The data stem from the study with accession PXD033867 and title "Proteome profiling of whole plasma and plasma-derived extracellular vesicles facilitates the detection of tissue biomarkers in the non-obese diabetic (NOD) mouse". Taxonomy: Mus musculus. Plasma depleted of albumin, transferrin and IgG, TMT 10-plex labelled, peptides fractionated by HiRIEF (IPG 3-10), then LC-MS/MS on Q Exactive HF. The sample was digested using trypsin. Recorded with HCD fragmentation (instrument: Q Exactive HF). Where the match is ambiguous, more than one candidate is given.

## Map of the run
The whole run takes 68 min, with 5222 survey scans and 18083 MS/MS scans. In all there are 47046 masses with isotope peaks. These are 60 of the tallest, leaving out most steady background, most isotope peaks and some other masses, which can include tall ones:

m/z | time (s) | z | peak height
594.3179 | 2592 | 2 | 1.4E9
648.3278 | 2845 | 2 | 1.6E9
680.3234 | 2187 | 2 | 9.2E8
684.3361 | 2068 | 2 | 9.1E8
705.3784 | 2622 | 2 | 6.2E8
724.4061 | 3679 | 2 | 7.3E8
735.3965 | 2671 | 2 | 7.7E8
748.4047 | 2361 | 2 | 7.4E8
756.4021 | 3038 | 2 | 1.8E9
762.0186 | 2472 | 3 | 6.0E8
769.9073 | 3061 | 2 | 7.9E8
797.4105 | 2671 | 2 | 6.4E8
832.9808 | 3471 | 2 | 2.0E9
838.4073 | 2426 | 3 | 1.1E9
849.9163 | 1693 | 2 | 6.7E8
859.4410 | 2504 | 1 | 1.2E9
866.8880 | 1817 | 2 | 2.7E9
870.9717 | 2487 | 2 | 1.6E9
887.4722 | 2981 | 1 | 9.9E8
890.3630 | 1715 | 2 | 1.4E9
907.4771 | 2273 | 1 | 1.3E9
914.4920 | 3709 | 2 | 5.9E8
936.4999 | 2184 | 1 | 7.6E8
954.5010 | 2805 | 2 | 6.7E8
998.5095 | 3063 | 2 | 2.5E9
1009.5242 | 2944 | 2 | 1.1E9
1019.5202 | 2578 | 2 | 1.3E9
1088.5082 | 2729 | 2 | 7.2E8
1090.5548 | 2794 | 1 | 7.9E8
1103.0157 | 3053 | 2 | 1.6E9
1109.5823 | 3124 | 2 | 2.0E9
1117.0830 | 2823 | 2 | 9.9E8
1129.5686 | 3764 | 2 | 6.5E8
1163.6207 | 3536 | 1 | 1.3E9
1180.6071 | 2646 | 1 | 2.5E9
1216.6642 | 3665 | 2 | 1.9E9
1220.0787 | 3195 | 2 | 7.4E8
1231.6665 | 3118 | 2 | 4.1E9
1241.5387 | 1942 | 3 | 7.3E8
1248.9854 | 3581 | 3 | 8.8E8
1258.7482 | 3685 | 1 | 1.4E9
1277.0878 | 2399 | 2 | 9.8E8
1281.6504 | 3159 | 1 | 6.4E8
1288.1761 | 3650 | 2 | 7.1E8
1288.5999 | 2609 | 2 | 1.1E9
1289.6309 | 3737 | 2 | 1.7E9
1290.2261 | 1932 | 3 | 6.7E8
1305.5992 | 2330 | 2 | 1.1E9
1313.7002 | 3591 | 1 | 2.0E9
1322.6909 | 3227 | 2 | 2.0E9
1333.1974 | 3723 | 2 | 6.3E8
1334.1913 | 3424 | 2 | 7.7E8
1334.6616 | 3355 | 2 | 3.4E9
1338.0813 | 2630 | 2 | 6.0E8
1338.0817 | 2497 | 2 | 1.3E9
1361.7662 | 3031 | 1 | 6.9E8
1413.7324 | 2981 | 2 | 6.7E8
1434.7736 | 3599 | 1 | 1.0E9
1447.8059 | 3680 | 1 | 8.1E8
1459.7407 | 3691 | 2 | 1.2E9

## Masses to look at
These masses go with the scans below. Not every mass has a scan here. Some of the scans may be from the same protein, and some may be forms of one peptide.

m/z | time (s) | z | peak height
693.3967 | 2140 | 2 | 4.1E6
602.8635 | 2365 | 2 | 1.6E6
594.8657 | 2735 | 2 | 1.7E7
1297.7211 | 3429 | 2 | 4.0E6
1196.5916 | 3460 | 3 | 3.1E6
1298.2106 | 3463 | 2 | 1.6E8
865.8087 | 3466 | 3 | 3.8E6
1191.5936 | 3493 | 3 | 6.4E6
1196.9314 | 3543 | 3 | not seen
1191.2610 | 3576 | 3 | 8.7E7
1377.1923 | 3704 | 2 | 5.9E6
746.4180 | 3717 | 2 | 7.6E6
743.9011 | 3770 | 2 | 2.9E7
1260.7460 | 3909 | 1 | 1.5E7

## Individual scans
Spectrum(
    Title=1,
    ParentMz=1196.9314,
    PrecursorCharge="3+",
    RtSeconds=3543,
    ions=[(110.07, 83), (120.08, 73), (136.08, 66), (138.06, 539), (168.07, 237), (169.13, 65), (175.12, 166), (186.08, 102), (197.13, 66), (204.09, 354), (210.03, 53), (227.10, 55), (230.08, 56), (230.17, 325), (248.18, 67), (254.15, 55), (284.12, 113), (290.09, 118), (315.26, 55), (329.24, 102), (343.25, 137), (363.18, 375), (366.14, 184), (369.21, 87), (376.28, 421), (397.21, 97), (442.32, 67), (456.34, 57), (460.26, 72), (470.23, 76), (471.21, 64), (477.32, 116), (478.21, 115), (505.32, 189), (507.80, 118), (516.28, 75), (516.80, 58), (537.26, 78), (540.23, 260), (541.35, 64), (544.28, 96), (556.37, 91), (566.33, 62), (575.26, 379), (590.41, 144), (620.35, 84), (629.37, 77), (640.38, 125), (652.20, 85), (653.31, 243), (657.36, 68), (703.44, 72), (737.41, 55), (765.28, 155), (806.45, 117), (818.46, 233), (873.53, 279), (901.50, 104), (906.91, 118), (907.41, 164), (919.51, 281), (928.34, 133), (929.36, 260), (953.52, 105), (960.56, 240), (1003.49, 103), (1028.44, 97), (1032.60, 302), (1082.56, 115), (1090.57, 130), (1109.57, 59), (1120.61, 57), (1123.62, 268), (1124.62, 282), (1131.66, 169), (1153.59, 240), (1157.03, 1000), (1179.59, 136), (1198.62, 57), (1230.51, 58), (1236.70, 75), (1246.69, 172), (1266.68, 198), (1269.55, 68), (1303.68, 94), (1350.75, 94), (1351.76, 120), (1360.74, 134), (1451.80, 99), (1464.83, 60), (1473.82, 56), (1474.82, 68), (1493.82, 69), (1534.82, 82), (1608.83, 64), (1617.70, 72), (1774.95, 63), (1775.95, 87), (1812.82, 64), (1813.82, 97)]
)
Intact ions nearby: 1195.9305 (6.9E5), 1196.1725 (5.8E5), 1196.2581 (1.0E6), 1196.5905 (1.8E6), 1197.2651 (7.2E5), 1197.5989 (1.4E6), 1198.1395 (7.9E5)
Plausible peptides:
* (tmt)-VLNFDTLVDNISVDPVTGDLWVGC(cam)HPN(deam)GM(ox)R at M+2 90%
Labelled peaks: tag ion 230.17, b7 1032.60, b6 919.51, b5 818.46, b9 1246.69, b8 1131.66, y1 175.12, y16^2 M+1 907.41, b10 1360.74, y8-17 928.34, y16^2 906.91, b6-18 901.50, b1 329.24, y16 M+1 1813.82, b3 556.37, b14 M+1 1775.95, imm. H 110.07, imm. F 120.08, b4 703.44, b11 M+1 1474.82, b2 442.32, y16 1812.82, b14 1774.95, y10 1230.51, b11 1473.82

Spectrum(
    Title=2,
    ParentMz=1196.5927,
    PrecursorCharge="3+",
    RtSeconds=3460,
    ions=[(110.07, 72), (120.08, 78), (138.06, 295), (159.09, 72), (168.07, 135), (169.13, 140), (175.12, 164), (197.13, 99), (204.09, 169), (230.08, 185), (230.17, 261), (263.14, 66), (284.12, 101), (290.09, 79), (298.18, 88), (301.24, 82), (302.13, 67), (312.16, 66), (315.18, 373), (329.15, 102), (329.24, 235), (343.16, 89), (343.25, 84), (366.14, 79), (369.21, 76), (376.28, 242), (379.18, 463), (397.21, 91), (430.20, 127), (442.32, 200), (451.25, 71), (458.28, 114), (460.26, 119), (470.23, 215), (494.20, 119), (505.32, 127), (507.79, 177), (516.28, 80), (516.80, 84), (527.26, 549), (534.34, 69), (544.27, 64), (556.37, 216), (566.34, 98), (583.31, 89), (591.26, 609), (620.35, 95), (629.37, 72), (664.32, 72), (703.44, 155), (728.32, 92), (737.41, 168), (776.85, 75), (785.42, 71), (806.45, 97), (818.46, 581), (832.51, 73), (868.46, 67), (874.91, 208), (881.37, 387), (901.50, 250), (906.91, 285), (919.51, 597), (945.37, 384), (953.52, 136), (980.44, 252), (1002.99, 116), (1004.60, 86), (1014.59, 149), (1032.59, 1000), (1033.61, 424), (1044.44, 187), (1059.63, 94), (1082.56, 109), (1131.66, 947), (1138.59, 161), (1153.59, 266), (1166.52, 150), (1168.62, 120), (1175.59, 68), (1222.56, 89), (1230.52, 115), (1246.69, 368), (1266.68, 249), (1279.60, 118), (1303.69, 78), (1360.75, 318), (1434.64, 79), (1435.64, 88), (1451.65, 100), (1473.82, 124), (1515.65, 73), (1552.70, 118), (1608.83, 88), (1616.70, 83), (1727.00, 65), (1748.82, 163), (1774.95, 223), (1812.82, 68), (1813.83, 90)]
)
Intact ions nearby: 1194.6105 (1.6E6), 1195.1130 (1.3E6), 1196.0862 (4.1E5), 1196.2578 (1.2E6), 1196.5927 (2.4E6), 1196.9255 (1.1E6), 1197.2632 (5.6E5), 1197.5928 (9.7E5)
Plausible peptides:
* (tmt)-VLNFDTLVDNISVDPVTGDLWVGC(cam)HPN(deam)GM(ox)R at M+1 90%
Labelled peaks: b7 1032.59, b8 1131.66, y5 591.26, b6 919.51, b5 818.46, y5-64 527.26, y3 379.18, y8-64 881.37, y8 945.37, y3-64 315.18, b9 1246.69, y16^2 906.91, tag ion 230.17, y9-64 980.44, b6-18 901.50, b1 329.24, b14 1774.95, b3 556.37, PVTGD internal 470.23, y16-64^2 874.91, b2 442.32, y9 1044.44, DN internal 230.08, y1 175.12, y16-64 1748.82, b4 703.44, y10-64 1166.52, b7-18 1014.59, PV-28 internal 169.13, y4-64 430.20, b11 1473.82, y4 494.20, y14-64 1552.70, y11-64 1279.60, y10 1230.52, VDN internal 329.15, SVD-18 internal 284.12, y13-64 1451.65, PV internal 197.13, y6 728.32, y16 M+1 1813.83, DNI internal 343.16, PVTGDL internal 583.31, PVT internal 298.18, a7 1004.60, y14 1616.70, a1 301.24, imm. F 120.08, y13 1515.65, imm. H 110.07, imm. W 159.09, y6-64 664.32, y16 1812.82, SVD internal 302.13, VDP internal 312.16

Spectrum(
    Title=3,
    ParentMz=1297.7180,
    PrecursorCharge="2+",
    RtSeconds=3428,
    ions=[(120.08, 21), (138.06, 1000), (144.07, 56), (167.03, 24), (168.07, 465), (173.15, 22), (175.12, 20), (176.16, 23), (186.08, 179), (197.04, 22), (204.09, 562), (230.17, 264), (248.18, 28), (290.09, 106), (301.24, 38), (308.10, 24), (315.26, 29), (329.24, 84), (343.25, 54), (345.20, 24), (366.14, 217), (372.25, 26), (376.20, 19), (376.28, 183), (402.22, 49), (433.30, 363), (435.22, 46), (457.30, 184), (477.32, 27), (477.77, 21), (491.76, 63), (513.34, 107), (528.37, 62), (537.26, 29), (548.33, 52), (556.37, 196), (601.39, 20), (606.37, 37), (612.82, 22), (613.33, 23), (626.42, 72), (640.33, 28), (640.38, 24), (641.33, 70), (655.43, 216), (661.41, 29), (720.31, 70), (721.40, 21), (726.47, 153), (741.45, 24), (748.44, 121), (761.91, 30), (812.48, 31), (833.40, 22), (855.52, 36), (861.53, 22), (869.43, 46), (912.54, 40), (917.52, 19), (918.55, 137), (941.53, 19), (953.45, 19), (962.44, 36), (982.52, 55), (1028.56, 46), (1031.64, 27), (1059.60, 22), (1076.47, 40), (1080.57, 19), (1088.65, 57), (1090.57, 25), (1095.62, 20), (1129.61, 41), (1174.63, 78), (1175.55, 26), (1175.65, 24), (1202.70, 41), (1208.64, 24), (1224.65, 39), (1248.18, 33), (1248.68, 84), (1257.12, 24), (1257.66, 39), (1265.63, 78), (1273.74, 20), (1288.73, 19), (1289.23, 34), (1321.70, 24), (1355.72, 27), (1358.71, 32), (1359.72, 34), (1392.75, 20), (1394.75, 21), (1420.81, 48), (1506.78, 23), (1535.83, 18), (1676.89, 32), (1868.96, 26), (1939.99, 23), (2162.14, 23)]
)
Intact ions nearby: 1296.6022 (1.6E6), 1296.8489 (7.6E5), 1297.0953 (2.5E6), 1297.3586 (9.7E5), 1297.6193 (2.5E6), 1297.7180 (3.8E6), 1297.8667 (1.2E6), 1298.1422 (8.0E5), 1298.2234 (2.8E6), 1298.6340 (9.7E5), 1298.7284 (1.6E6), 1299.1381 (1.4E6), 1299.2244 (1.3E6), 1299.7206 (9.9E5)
Plausible peptides:
* (tmt)-VQVVAEGFDFANGIGISLDGK(tmt) 99%
Labelled peaks: y2 433.30, tag ion 230.17, b4 655.43, b3 556.37, b2 457.30, y1 376.28, b5 726.47, y7 918.55, y5 748.44, b1 329.24, b9 1174.63, a3 528.37, y9 1088.65, y3 548.33, y12 1420.81, y10 1202.70, b7 912.54, a1 301.24, b6 855.52, b14 1676.89, y4 661.41, y8 1031.64, y16 1868.96, b10 1321.70, y17 1939.99, b12 1506.78, b19 2162.14, y6 861.53, b8 1059.60, imm. F 120.08, b11 1392.75, y11 1273.74, y13 1535.83

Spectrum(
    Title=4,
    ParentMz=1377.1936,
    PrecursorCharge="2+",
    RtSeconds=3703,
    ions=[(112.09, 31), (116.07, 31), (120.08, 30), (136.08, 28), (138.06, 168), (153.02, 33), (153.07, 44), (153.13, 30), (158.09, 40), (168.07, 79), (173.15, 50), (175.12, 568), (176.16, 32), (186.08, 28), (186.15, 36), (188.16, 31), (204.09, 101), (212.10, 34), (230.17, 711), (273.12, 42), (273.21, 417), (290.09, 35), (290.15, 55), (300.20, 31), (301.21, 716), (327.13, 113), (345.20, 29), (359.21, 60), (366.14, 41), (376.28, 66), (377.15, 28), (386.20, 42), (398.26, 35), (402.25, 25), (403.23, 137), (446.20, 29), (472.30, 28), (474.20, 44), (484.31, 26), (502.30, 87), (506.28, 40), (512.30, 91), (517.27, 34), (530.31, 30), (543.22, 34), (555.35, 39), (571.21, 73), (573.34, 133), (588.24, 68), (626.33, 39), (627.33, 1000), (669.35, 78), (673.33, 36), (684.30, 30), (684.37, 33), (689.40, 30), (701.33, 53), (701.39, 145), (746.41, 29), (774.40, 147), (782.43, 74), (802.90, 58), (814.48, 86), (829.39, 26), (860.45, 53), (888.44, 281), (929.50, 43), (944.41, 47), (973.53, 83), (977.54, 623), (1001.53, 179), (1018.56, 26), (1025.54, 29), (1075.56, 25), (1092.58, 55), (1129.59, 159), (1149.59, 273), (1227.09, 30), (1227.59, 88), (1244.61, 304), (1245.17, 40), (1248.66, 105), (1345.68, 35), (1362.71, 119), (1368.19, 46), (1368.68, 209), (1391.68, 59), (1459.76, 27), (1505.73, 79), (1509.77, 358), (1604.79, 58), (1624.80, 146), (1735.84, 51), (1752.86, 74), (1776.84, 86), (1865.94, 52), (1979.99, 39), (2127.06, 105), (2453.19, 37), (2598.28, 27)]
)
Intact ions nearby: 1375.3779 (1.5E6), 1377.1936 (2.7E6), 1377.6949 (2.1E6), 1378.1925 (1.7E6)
Plausible peptides:
* (tmt)-APNDFNLQDFNVGDYIQAVLDR 99%
Labelled peaks: b4 627.33, b1 301.21, tag ion 230.17, y8 977.54, y1 175.12, a1 273.21, y13 1509.77, b9 1244.61, b6 888.44, y10 1149.59, p-17^2 1368.68, b7 1001.53, b8 1129.59, b5 774.40, y14 1624.80, y6 701.39, y3 403.23, y5 573.34, y12 1362.71, PND internal 327.13, y18 2127.06, y11 1248.66, b3 512.30, b9-17 1227.59, y4 502.30, b14 1776.84, y7 814.48, a7 973.53, b11 1505.73, y15 1752.86, PNDFN internal 588.24, b10 1391.68, b12 1604.79, y2 290.15, y9 1092.58, PNDFNL internal 701.33, a6 860.45, y16 1865.94, y15-17 1735.84, p-18^2 1368.19, PNDF internal 474.20, y3-17 386.20, y2-17 273.12, y1-17 158.09, y17 1979.99, y21 2453.19, b2 398.26, y12-17 1345.68, PN internal 212.10, y6-17 684.37, imm. R-17 112.09, imm. F 120.08, y21^2 1227.09, a5 746.41, imm. Y 136.08, NDF internal 377.15, a3 484.31

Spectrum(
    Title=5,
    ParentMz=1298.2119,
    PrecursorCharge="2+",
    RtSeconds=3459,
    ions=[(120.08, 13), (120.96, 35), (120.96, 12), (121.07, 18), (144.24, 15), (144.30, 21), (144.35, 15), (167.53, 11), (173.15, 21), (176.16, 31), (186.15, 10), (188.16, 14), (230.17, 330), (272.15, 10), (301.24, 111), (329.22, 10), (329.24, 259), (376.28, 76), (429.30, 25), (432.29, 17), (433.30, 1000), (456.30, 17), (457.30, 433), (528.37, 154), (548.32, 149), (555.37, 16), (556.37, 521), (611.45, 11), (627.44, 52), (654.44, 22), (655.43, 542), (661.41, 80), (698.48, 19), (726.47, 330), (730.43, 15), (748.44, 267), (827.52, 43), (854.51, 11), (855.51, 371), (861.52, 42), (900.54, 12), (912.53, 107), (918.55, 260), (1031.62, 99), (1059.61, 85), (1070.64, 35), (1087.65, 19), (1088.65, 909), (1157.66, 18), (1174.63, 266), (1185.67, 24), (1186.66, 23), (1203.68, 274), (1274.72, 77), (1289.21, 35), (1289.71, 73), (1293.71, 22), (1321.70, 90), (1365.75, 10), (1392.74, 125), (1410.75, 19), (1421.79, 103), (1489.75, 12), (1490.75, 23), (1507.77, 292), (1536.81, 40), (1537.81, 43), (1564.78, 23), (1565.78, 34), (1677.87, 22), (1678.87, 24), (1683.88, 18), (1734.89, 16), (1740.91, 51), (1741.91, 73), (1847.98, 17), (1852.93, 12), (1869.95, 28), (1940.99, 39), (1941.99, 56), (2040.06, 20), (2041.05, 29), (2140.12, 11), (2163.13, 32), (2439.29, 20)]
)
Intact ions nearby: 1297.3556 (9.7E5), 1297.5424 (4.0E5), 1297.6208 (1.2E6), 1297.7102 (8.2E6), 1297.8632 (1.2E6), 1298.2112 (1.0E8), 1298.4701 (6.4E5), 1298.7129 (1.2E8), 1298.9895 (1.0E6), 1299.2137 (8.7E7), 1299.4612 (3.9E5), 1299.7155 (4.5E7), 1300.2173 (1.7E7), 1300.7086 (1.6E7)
Compared with scan 3, the neutral mass is about 0.99 Da heavier. Shared peaks include scan 3's y2, y3, y4, y5, y6, y7, y8 and y9. Shifted by that mass: that scan's b12 to 1507.77, b14 to 1677.87, b19 to 2163.13, y10 to 1203.68, y11 to 1274.72.
Plausible peptides:
* (tmt)-VQVVAEGFDFAN(deam)GIGISLDGK(tmt) 99%
Labelled peaks: y2 433.30, y9 1088.65, b4 655.43, b3 556.37, b2 457.30, b6 855.51, tag ion 230.17, b5 726.47, b12 1507.77, y10 1203.68, y5 748.44, b9 1174.63, y7 918.55, b1 329.24, a3 528.37, y3 548.32, b11 1392.74, a1 301.24, b7 912.53, y12 1421.79, y8 1031.62, b10 1321.70, b8 1059.61, y4 661.41, y11 1274.72, y1 376.28, p-17^2 1289.71, y15 M+1 1741.91, y17 M+1 1941.99, a4 627.44, y15 1740.91, a6 827.52, y13 M+1 1537.81, y6 861.52, y13 1536.81, y17 1940.99, p-18^2 1289.21, y9-18 1070.64, b13 M+1 1565.78, b19 2163.13, y18 M+1 2041.05, y16 1869.95, a2 429.30, y10-18 1185.67, b14 M+1 1678.87, b13 1564.78, y10-17 1186.66, b12-17 1490.75, a10 1293.71, b14 1677.87, y18 2040.06, a5 698.48, y14 1683.88, b16 1847.98, b15 1734.89, y5-18 730.43, imm. F 120.08, y16-17 1852.93, b12-18 1489.75, y7-18 900.54

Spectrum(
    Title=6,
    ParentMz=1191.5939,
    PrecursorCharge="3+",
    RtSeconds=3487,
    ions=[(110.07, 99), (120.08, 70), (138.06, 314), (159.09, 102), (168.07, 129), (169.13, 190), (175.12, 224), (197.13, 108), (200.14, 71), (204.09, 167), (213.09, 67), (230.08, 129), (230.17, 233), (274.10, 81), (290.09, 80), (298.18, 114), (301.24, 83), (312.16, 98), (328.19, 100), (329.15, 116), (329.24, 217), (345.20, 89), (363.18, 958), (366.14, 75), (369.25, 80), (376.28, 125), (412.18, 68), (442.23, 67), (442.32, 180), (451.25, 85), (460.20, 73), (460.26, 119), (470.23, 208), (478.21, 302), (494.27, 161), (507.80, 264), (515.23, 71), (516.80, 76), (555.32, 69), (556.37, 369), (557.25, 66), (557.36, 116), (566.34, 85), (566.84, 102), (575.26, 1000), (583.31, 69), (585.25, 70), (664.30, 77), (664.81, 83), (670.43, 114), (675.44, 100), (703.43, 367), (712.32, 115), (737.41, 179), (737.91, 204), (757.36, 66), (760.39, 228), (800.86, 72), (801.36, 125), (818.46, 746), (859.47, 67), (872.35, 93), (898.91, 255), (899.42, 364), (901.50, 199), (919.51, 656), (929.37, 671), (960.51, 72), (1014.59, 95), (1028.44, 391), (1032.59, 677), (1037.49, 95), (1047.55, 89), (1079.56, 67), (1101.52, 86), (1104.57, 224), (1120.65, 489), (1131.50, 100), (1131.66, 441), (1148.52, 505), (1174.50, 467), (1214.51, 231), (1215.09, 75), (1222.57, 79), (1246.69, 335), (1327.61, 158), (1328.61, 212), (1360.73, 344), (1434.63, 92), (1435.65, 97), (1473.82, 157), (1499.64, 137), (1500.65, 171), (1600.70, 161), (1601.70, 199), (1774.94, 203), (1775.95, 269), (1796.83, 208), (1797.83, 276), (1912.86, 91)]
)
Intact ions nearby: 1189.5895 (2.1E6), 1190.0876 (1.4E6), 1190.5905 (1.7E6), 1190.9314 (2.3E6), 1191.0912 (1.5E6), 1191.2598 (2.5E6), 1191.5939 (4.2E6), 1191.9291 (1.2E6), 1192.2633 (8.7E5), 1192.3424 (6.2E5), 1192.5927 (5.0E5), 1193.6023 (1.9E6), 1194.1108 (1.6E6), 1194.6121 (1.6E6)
Plausible peptides:
* (tmt)-VLNFDTLVDNISVDPVTGDLWVGC(cam)HPN(deam)GMR at M+2 90%
Labelled peaks: y5 575.26, y3 363.18, b5 818.46, b7 1032.59, y8 929.37, b6 919.51, b8 1131.66, y9 1028.44, b3 556.37, b4 703.43, y16^2 M+1 899.42, b10 1360.73, b9 1246.69, y4 478.21, y16 M+1 1797.83, b14 M+1 1775.95, y16^2 898.91, tag ion 230.17, y10 1214.51, y1 175.12, b1 329.24, y11 M+1 1328.61, PVTGD internal 470.23, y16 1796.83, b14 1774.94, b6-18 901.50, y14 M+1 1601.70, PV-28 internal 169.13, b2 442.32, y13 M+1 1500.65, y14 1600.70, y11 1327.61, b11 1473.82, y13 1499.64, DN internal 230.08, y14^2 M+1 801.36, VDN internal 329.15, y6 712.32, PVT internal 298.18, PV internal 197.13, imm. W 159.09, LVD internal 328.19, a4 675.44, imm. H 110.07, VDP internal 312.16, b7-18 1014.59, y7 872.35, y11^2 M+1 664.81, a1 301.24, TGD internal 274.10, y11^2 664.30, y4-18 460.20, y14^2 800.86, imm. F 120.08, PVTGDL internal 583.31, DP internal 213.09, LVDN internal 442.23

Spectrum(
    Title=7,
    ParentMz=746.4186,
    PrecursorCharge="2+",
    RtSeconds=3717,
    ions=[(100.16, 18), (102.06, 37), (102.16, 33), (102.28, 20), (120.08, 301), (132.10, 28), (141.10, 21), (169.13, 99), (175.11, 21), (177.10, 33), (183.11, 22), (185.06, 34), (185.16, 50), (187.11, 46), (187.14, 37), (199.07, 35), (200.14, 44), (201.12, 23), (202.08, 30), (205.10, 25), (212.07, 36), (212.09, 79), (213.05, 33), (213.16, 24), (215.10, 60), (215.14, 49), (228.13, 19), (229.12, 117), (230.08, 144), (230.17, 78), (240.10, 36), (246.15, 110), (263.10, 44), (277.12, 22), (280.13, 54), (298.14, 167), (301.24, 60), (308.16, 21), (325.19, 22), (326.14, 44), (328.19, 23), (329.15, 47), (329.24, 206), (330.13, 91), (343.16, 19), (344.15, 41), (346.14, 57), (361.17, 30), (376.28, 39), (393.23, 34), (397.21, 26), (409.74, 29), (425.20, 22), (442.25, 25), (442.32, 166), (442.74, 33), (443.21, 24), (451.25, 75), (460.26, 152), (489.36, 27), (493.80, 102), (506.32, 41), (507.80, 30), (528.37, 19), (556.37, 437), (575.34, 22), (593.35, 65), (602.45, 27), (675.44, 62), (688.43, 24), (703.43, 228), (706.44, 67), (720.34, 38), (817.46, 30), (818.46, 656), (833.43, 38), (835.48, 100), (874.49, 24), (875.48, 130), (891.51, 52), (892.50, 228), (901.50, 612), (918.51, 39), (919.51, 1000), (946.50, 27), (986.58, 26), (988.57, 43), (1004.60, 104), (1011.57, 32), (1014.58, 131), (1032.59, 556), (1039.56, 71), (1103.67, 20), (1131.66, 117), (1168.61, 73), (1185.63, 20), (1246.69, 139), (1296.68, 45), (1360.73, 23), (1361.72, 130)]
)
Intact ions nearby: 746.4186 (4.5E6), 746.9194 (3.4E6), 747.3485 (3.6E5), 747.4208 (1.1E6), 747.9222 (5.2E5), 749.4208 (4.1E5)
Plausible peptides:
* (tmt)-VLNFDTLVDNI 99%
Labelled peaks: b6 919.51, b5 818.46, b6-18 901.50, b7 1032.59, b3 556.37, imm. F 120.08, b4 703.43, b1 329.24, b2 442.32, DN internal 230.08, b9 1246.69, b7-18 1014.58, b8 1131.66, y2-17 229.12, y2 246.15, a7 1004.60, tag ion 230.17, a4 675.44, VD internal 215.10, a1 301.24, a6 891.51, LV-28 internal 185.16, TL internal 215.14, VDN internal 329.15, VD-28 internal 187.11, FD internal 263.10, y3-17 344.15, TL-28 internal 187.14, DN-28 internal 202.08, y3 361.17, y1 132.10, y4-17 443.21, LV internal 213.16, b10 1360.73, LVD internal 328.19, a8 1103.67, y3-18 343.16, y2-18 228.13, a3 528.37

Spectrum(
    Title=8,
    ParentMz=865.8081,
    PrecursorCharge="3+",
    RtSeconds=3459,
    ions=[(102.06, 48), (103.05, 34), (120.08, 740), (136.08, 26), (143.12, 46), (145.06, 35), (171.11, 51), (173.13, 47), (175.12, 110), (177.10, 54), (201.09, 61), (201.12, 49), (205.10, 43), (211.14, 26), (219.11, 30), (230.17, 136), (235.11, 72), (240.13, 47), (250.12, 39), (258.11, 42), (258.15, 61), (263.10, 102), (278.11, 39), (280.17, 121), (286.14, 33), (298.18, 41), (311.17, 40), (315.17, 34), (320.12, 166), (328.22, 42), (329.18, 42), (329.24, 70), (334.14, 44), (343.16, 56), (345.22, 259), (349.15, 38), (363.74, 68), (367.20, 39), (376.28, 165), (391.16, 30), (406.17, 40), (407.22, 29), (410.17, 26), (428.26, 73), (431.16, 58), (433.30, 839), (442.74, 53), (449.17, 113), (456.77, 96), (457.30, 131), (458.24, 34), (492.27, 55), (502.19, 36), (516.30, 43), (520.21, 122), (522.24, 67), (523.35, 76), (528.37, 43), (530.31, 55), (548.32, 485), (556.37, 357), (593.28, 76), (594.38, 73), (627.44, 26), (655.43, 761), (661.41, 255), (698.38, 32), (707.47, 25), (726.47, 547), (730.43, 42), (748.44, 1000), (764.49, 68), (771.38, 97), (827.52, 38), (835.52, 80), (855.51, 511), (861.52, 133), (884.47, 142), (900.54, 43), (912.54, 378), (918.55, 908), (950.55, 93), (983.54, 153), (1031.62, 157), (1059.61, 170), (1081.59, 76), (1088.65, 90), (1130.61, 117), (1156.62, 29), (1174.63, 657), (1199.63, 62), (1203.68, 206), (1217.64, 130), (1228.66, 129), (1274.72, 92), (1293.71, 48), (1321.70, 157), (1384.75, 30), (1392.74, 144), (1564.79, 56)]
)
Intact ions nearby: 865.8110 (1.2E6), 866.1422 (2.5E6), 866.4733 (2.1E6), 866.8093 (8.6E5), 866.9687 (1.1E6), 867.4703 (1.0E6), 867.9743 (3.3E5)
Same neutral mass as scan 5, at another charge and at about the same time. Shared peaks include that scan's y4, y5, y6, y7, y8, y9, y10 and y11.
Plausible peptides:
* (tmt)-VQVVAEGFDFAN(deam)GIGISLDGK(tmt) 99%
Labelled peaks: y5 748.44, y7 918.55, y2 433.30, b4 655.43, imm. F 120.08, b9 1174.63, b5 726.47, b6 855.51, y3 548.32, b7 912.54, b3 556.37, y4 661.41, y10 1203.68, b8 1059.61, GFD internal 320.12, y1 376.28, b10 1321.70, y8 1031.62, b11 1392.74, tag ion 230.17, y6 861.52, b2 457.30, EGFD internal 449.17, FD internal 263.10, y11 1274.72, y9 1088.65, FD-28 internal 235.11, b1 329.24, GIS internal 258.15, AE internal 201.09, b13 1564.79, N(deam)GIG internal 343.16, GF-28 internal 177.10, VA internal 171.11, IS internal 201.12, a10 1293.71, imm. E 102.06, GIS-18 internal 240.13, IS-28 internal 173.13, VA-28 internal 143.12, EGF internal 334.14, y7-18 900.54, a3 528.37, GF internal 205.10, y5-18 730.43, AEG internal 258.11, a6 827.52, N(deam)GI internal 286.14, FA internal 219.11, FAN(deam)G internal 391.16, b9-18 1156.62, FDF internal 410.17, a4 627.44

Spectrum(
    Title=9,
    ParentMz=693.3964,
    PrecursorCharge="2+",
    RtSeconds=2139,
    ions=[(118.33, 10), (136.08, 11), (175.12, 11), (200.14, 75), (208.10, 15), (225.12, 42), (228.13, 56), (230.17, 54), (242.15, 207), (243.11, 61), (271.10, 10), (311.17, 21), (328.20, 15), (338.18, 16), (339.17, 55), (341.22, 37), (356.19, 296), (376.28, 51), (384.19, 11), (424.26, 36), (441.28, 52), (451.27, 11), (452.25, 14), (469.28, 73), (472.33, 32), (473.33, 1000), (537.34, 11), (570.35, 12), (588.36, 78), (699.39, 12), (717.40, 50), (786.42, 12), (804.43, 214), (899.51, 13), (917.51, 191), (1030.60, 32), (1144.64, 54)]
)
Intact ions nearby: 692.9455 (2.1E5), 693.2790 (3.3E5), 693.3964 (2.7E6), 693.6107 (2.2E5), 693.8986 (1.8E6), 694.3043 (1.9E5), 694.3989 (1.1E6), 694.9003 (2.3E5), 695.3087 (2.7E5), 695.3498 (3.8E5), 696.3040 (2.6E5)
Plausible peptides:
* IQNILSEDPK(tmt) 99%
Labelled peaks: y2 473.33, b3 356.19, y5 804.43, b2 242.15, y6 917.51, y3 588.36, NI-28 internal 200.14, b4 469.28, QN internal 243.11, NI internal 228.13, b3-17 339.17, tag ion 230.17, y8 1144.64, a4 441.28, y1 376.28, y4 717.40, b2-17 225.12, NIL internal 341.22, y7 1030.60, b3-18 338.18, a3 328.20, b4-17 452.25, y6-18 899.51, y4-18 699.39, y3-18 570.35, y5-18 786.42, b4-18 451.27

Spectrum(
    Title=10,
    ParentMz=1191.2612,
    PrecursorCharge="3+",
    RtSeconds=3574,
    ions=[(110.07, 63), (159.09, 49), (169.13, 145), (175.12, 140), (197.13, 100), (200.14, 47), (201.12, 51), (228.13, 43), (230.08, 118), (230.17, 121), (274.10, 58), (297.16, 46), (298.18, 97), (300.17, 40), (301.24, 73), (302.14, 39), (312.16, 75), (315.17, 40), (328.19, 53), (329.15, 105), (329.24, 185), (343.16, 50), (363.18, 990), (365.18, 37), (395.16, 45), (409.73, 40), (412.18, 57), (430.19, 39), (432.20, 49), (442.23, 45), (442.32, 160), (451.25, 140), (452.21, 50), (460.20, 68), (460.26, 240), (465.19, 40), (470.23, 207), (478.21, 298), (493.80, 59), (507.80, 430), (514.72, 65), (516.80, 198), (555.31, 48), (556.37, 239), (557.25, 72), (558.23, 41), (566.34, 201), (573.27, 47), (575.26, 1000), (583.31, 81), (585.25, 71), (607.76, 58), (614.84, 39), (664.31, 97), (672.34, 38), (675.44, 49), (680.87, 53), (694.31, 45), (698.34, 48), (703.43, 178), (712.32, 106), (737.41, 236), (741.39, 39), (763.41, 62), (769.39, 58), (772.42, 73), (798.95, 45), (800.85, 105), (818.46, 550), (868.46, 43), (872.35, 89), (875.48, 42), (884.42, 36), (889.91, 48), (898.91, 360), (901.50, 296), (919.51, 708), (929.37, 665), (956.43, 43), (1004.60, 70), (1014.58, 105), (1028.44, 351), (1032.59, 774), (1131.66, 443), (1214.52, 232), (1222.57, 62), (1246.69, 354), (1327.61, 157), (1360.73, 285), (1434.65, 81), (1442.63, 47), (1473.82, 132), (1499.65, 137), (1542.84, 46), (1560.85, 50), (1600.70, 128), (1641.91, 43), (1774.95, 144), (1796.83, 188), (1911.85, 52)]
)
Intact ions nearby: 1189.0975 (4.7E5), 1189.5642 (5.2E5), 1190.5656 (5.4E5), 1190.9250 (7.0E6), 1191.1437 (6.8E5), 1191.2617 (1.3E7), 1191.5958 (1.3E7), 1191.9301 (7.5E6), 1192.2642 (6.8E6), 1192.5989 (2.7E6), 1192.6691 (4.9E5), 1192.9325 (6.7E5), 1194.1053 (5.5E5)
Plausible peptides:
* (tmt)-VLNFDTLVDNISVDPVTGDLWVGC(cam)HPN(deam)GMR at M+1 90%
Labelled peaks: y5 575.26, y3 363.18, b7 1032.59, b6 919.51, y8 929.37, b5 818.46, b8 1131.66, y16^2 898.91, b9 1246.69, y9 1028.44, y4 478.21, b6-18 901.50, b10 1360.73, b3 556.37, y10 1214.52, PVTGD internal 470.23, y16 1796.83, b1 329.24, b4 703.43, b2 442.32, y11 1327.61, PV-28 internal 169.13, b14 1774.95, y1 175.12, y13 1499.65, b11 1473.82, y14 1600.70, tag ion 230.17, DN internal 230.08, y6 712.32, VDN internal 329.15, y14^2 800.85, b7-18 1014.58, PV internal 197.13, y11^2 664.31, PVT internal 298.18, y7 872.35, PVTGDL internal 583.31, VDP internal 312.16, a1 301.24, a7 1004.60, y4-18 460.20, y9^2 514.72, imm. H 110.07, y10^2 607.76, TGD internal 274.10, LVD internal 328.19, y17 1911.85, IS internal 201.12, DNI internal 343.16, b12 1560.85, imm. W 159.09, a4 675.44, y16-18^2 889.91, LN-28 internal 200.14, y12 1442.63, b12-18 1542.84, NIS-18 internal 297.16, LVDN internal 442.23, y17^2 956.43, LN internal 228.13, b13-18 1641.91, y5-17 558.23, LW internal 300.17, y8^2 465.19, NIS internal 315.17, SVD internal 302.14, DNIS internal 430.19

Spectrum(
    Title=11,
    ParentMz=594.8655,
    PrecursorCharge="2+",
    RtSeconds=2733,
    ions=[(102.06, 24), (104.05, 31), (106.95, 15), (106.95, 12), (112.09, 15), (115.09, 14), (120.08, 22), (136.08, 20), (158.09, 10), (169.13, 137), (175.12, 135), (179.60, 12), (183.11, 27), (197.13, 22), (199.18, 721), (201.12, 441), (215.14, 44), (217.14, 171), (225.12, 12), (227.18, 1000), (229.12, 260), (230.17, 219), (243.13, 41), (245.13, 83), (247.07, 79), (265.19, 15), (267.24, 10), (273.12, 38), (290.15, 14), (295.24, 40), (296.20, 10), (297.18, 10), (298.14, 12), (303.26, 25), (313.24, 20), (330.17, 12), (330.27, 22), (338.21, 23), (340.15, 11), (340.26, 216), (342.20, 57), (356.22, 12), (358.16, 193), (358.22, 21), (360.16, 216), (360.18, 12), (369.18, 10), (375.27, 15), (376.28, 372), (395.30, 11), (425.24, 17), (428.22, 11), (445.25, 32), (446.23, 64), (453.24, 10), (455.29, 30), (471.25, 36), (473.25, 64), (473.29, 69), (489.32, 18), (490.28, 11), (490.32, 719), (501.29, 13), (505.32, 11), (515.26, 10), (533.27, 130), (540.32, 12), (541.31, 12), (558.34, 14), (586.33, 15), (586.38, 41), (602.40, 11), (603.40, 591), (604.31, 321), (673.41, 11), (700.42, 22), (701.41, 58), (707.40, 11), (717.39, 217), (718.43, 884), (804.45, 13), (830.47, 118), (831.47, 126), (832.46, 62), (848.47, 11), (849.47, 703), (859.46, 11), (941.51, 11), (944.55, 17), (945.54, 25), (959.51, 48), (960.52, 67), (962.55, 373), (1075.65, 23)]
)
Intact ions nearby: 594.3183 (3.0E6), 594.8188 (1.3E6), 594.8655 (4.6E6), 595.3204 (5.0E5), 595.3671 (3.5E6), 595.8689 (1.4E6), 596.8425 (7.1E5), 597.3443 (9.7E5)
Plausible peptides:
* ILLMDLNK(tmt) 99%
Labelled peaks: b2 227.18, y4 718.43, a2 199.18, y2 490.32, y5 849.47, y3 603.40, DL-28 internal 201.12, y6 962.55, y1 376.28, DL internal 229.12, tag ion 230.17, LMD internal 360.16, b3 340.26, LM-28 internal 217.14, LM internal 245.13, MD internal 247.07, y2-17 473.29, LLMD internal 473.25, y4-17 701.41, y3-17 586.38, imm. M 104.05, y4-18 700.42, LLM internal 358.22, y6-18 944.55, y5^2 425.24, b5 586.33, a5 558.34

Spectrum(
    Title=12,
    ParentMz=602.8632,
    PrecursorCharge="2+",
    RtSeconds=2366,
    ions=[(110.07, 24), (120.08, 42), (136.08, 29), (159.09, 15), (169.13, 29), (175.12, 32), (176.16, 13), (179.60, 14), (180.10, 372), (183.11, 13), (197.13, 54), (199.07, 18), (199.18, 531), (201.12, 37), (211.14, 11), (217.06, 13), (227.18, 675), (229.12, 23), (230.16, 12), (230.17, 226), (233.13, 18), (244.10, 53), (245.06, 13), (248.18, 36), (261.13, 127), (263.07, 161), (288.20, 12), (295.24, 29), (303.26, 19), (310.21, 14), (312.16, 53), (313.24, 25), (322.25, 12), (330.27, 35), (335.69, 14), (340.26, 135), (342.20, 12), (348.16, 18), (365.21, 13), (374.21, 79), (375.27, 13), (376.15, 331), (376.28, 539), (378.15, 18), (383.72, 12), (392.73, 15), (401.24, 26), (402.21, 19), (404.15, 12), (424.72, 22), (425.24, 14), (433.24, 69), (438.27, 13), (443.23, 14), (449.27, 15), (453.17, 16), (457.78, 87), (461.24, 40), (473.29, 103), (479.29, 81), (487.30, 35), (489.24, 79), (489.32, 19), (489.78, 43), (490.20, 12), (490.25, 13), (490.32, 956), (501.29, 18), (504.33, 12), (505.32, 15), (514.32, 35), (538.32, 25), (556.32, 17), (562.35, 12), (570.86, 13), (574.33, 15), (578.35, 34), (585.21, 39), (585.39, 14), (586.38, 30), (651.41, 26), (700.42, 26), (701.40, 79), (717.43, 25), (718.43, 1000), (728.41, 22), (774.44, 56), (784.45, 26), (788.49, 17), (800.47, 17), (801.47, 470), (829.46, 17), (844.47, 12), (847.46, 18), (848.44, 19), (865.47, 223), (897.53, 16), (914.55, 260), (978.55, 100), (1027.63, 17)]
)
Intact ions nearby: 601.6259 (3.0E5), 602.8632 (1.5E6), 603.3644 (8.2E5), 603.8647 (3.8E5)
Against scan 11, the neutral mass is about 16.00 Da heavier. The peaks in common include scan 11's b2, b3, y1, y2 and y4. Shifted by that mass, divided by the ion's charge: that scan's y5 to 865.47, y5^2 to 433.24, y6 to 978.55.
Plausible peptides:
* ILLM(ox)DLNK(tmt) 98%
Labelled peaks: y4 718.43, y2 490.32, b2 227.18, y1 376.28, a2 199.18, y5-64 801.47, LM(ox)D internal 376.15, y6-64 914.55, tag ion 230.17, y5 865.47, M(ox)D internal 263.07, b3 340.26, LM(ox) internal 261.13, y2-17 473.29, y6 978.55, y6-64^2 457.78, y4-17 701.40, LLM(ox)D internal 489.24, LLM(ox) internal 374.21, y5^2 433.24, y6^2 489.78, DL-28 internal 201.12, b4 487.30, y3-17 586.38, y4-18 700.42, b6-64 651.41, y5-64^2 401.24, b5-64 538.32, DL internal 229.12, y5-17^2 424.72, y5-17 848.44, y5-18 847.46, y7-64 1027.63, y3-18 585.39, p-64^2 570.86, b3-18 322.25, M(ox)DLN internal 490.20

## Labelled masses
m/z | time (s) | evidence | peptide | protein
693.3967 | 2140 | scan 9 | IQNILSEDPK(tmt) | Pon1
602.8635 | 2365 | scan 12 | ILLM(ox)DLNK(tmt) | Pon1
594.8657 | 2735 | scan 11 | ILLMDLNK(tmt) | Pon1
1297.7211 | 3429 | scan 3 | (tmt)-VQVVAEGFDFANGIGISLDGK(tmt) | Pon1
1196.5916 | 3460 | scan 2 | (tmt)-VLNFDTLVDNISVDPVTGDLWVGC(cam)HPN(deam)GM(ox)R at M+1 | Pon1
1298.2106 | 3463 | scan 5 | (tmt)-VQVVAEGFDFAN(deam)GIGISLDGK(tmt) | Pon1
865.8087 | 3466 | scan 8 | (tmt)-VQVVAEGFDFAN(deam)GIGISLDGK(tmt) | Pon1
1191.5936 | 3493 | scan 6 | (tmt)-VLNFDTLVDNISVDPVTGDLWVGC(cam)HPN(deam)GMR at M+2 | Pon1
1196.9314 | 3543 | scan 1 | (tmt)-VLNFDTLVDNISVDPVTGDLWVGC(cam)HPN(deam)GM(ox)R at M+2 | Pon1
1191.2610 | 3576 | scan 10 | (tmt)-VLNFDTLVDNISVDPVTGDLWVGC(cam)HPN(deam)GMR at M+1 | Pon1
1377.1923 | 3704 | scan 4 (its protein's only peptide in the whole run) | (tmt)-APNDFNLQDFNVGDYIQAVLDR | Pygl (rests on one peptide)
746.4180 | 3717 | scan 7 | (tmt)-VLNFDTLVDNI | Pon1
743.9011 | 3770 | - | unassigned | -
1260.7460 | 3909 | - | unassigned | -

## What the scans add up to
- Scans 1, 2, 3, 5, 6, 7, 8, 9, 10, 11 and 12: 5 peptides of Serum paraoxonase/arylesterase 1 (Pon1, P52430). These scans cover residues 85-92, 213-233, 261-290 and 307-316 of its 355 residues.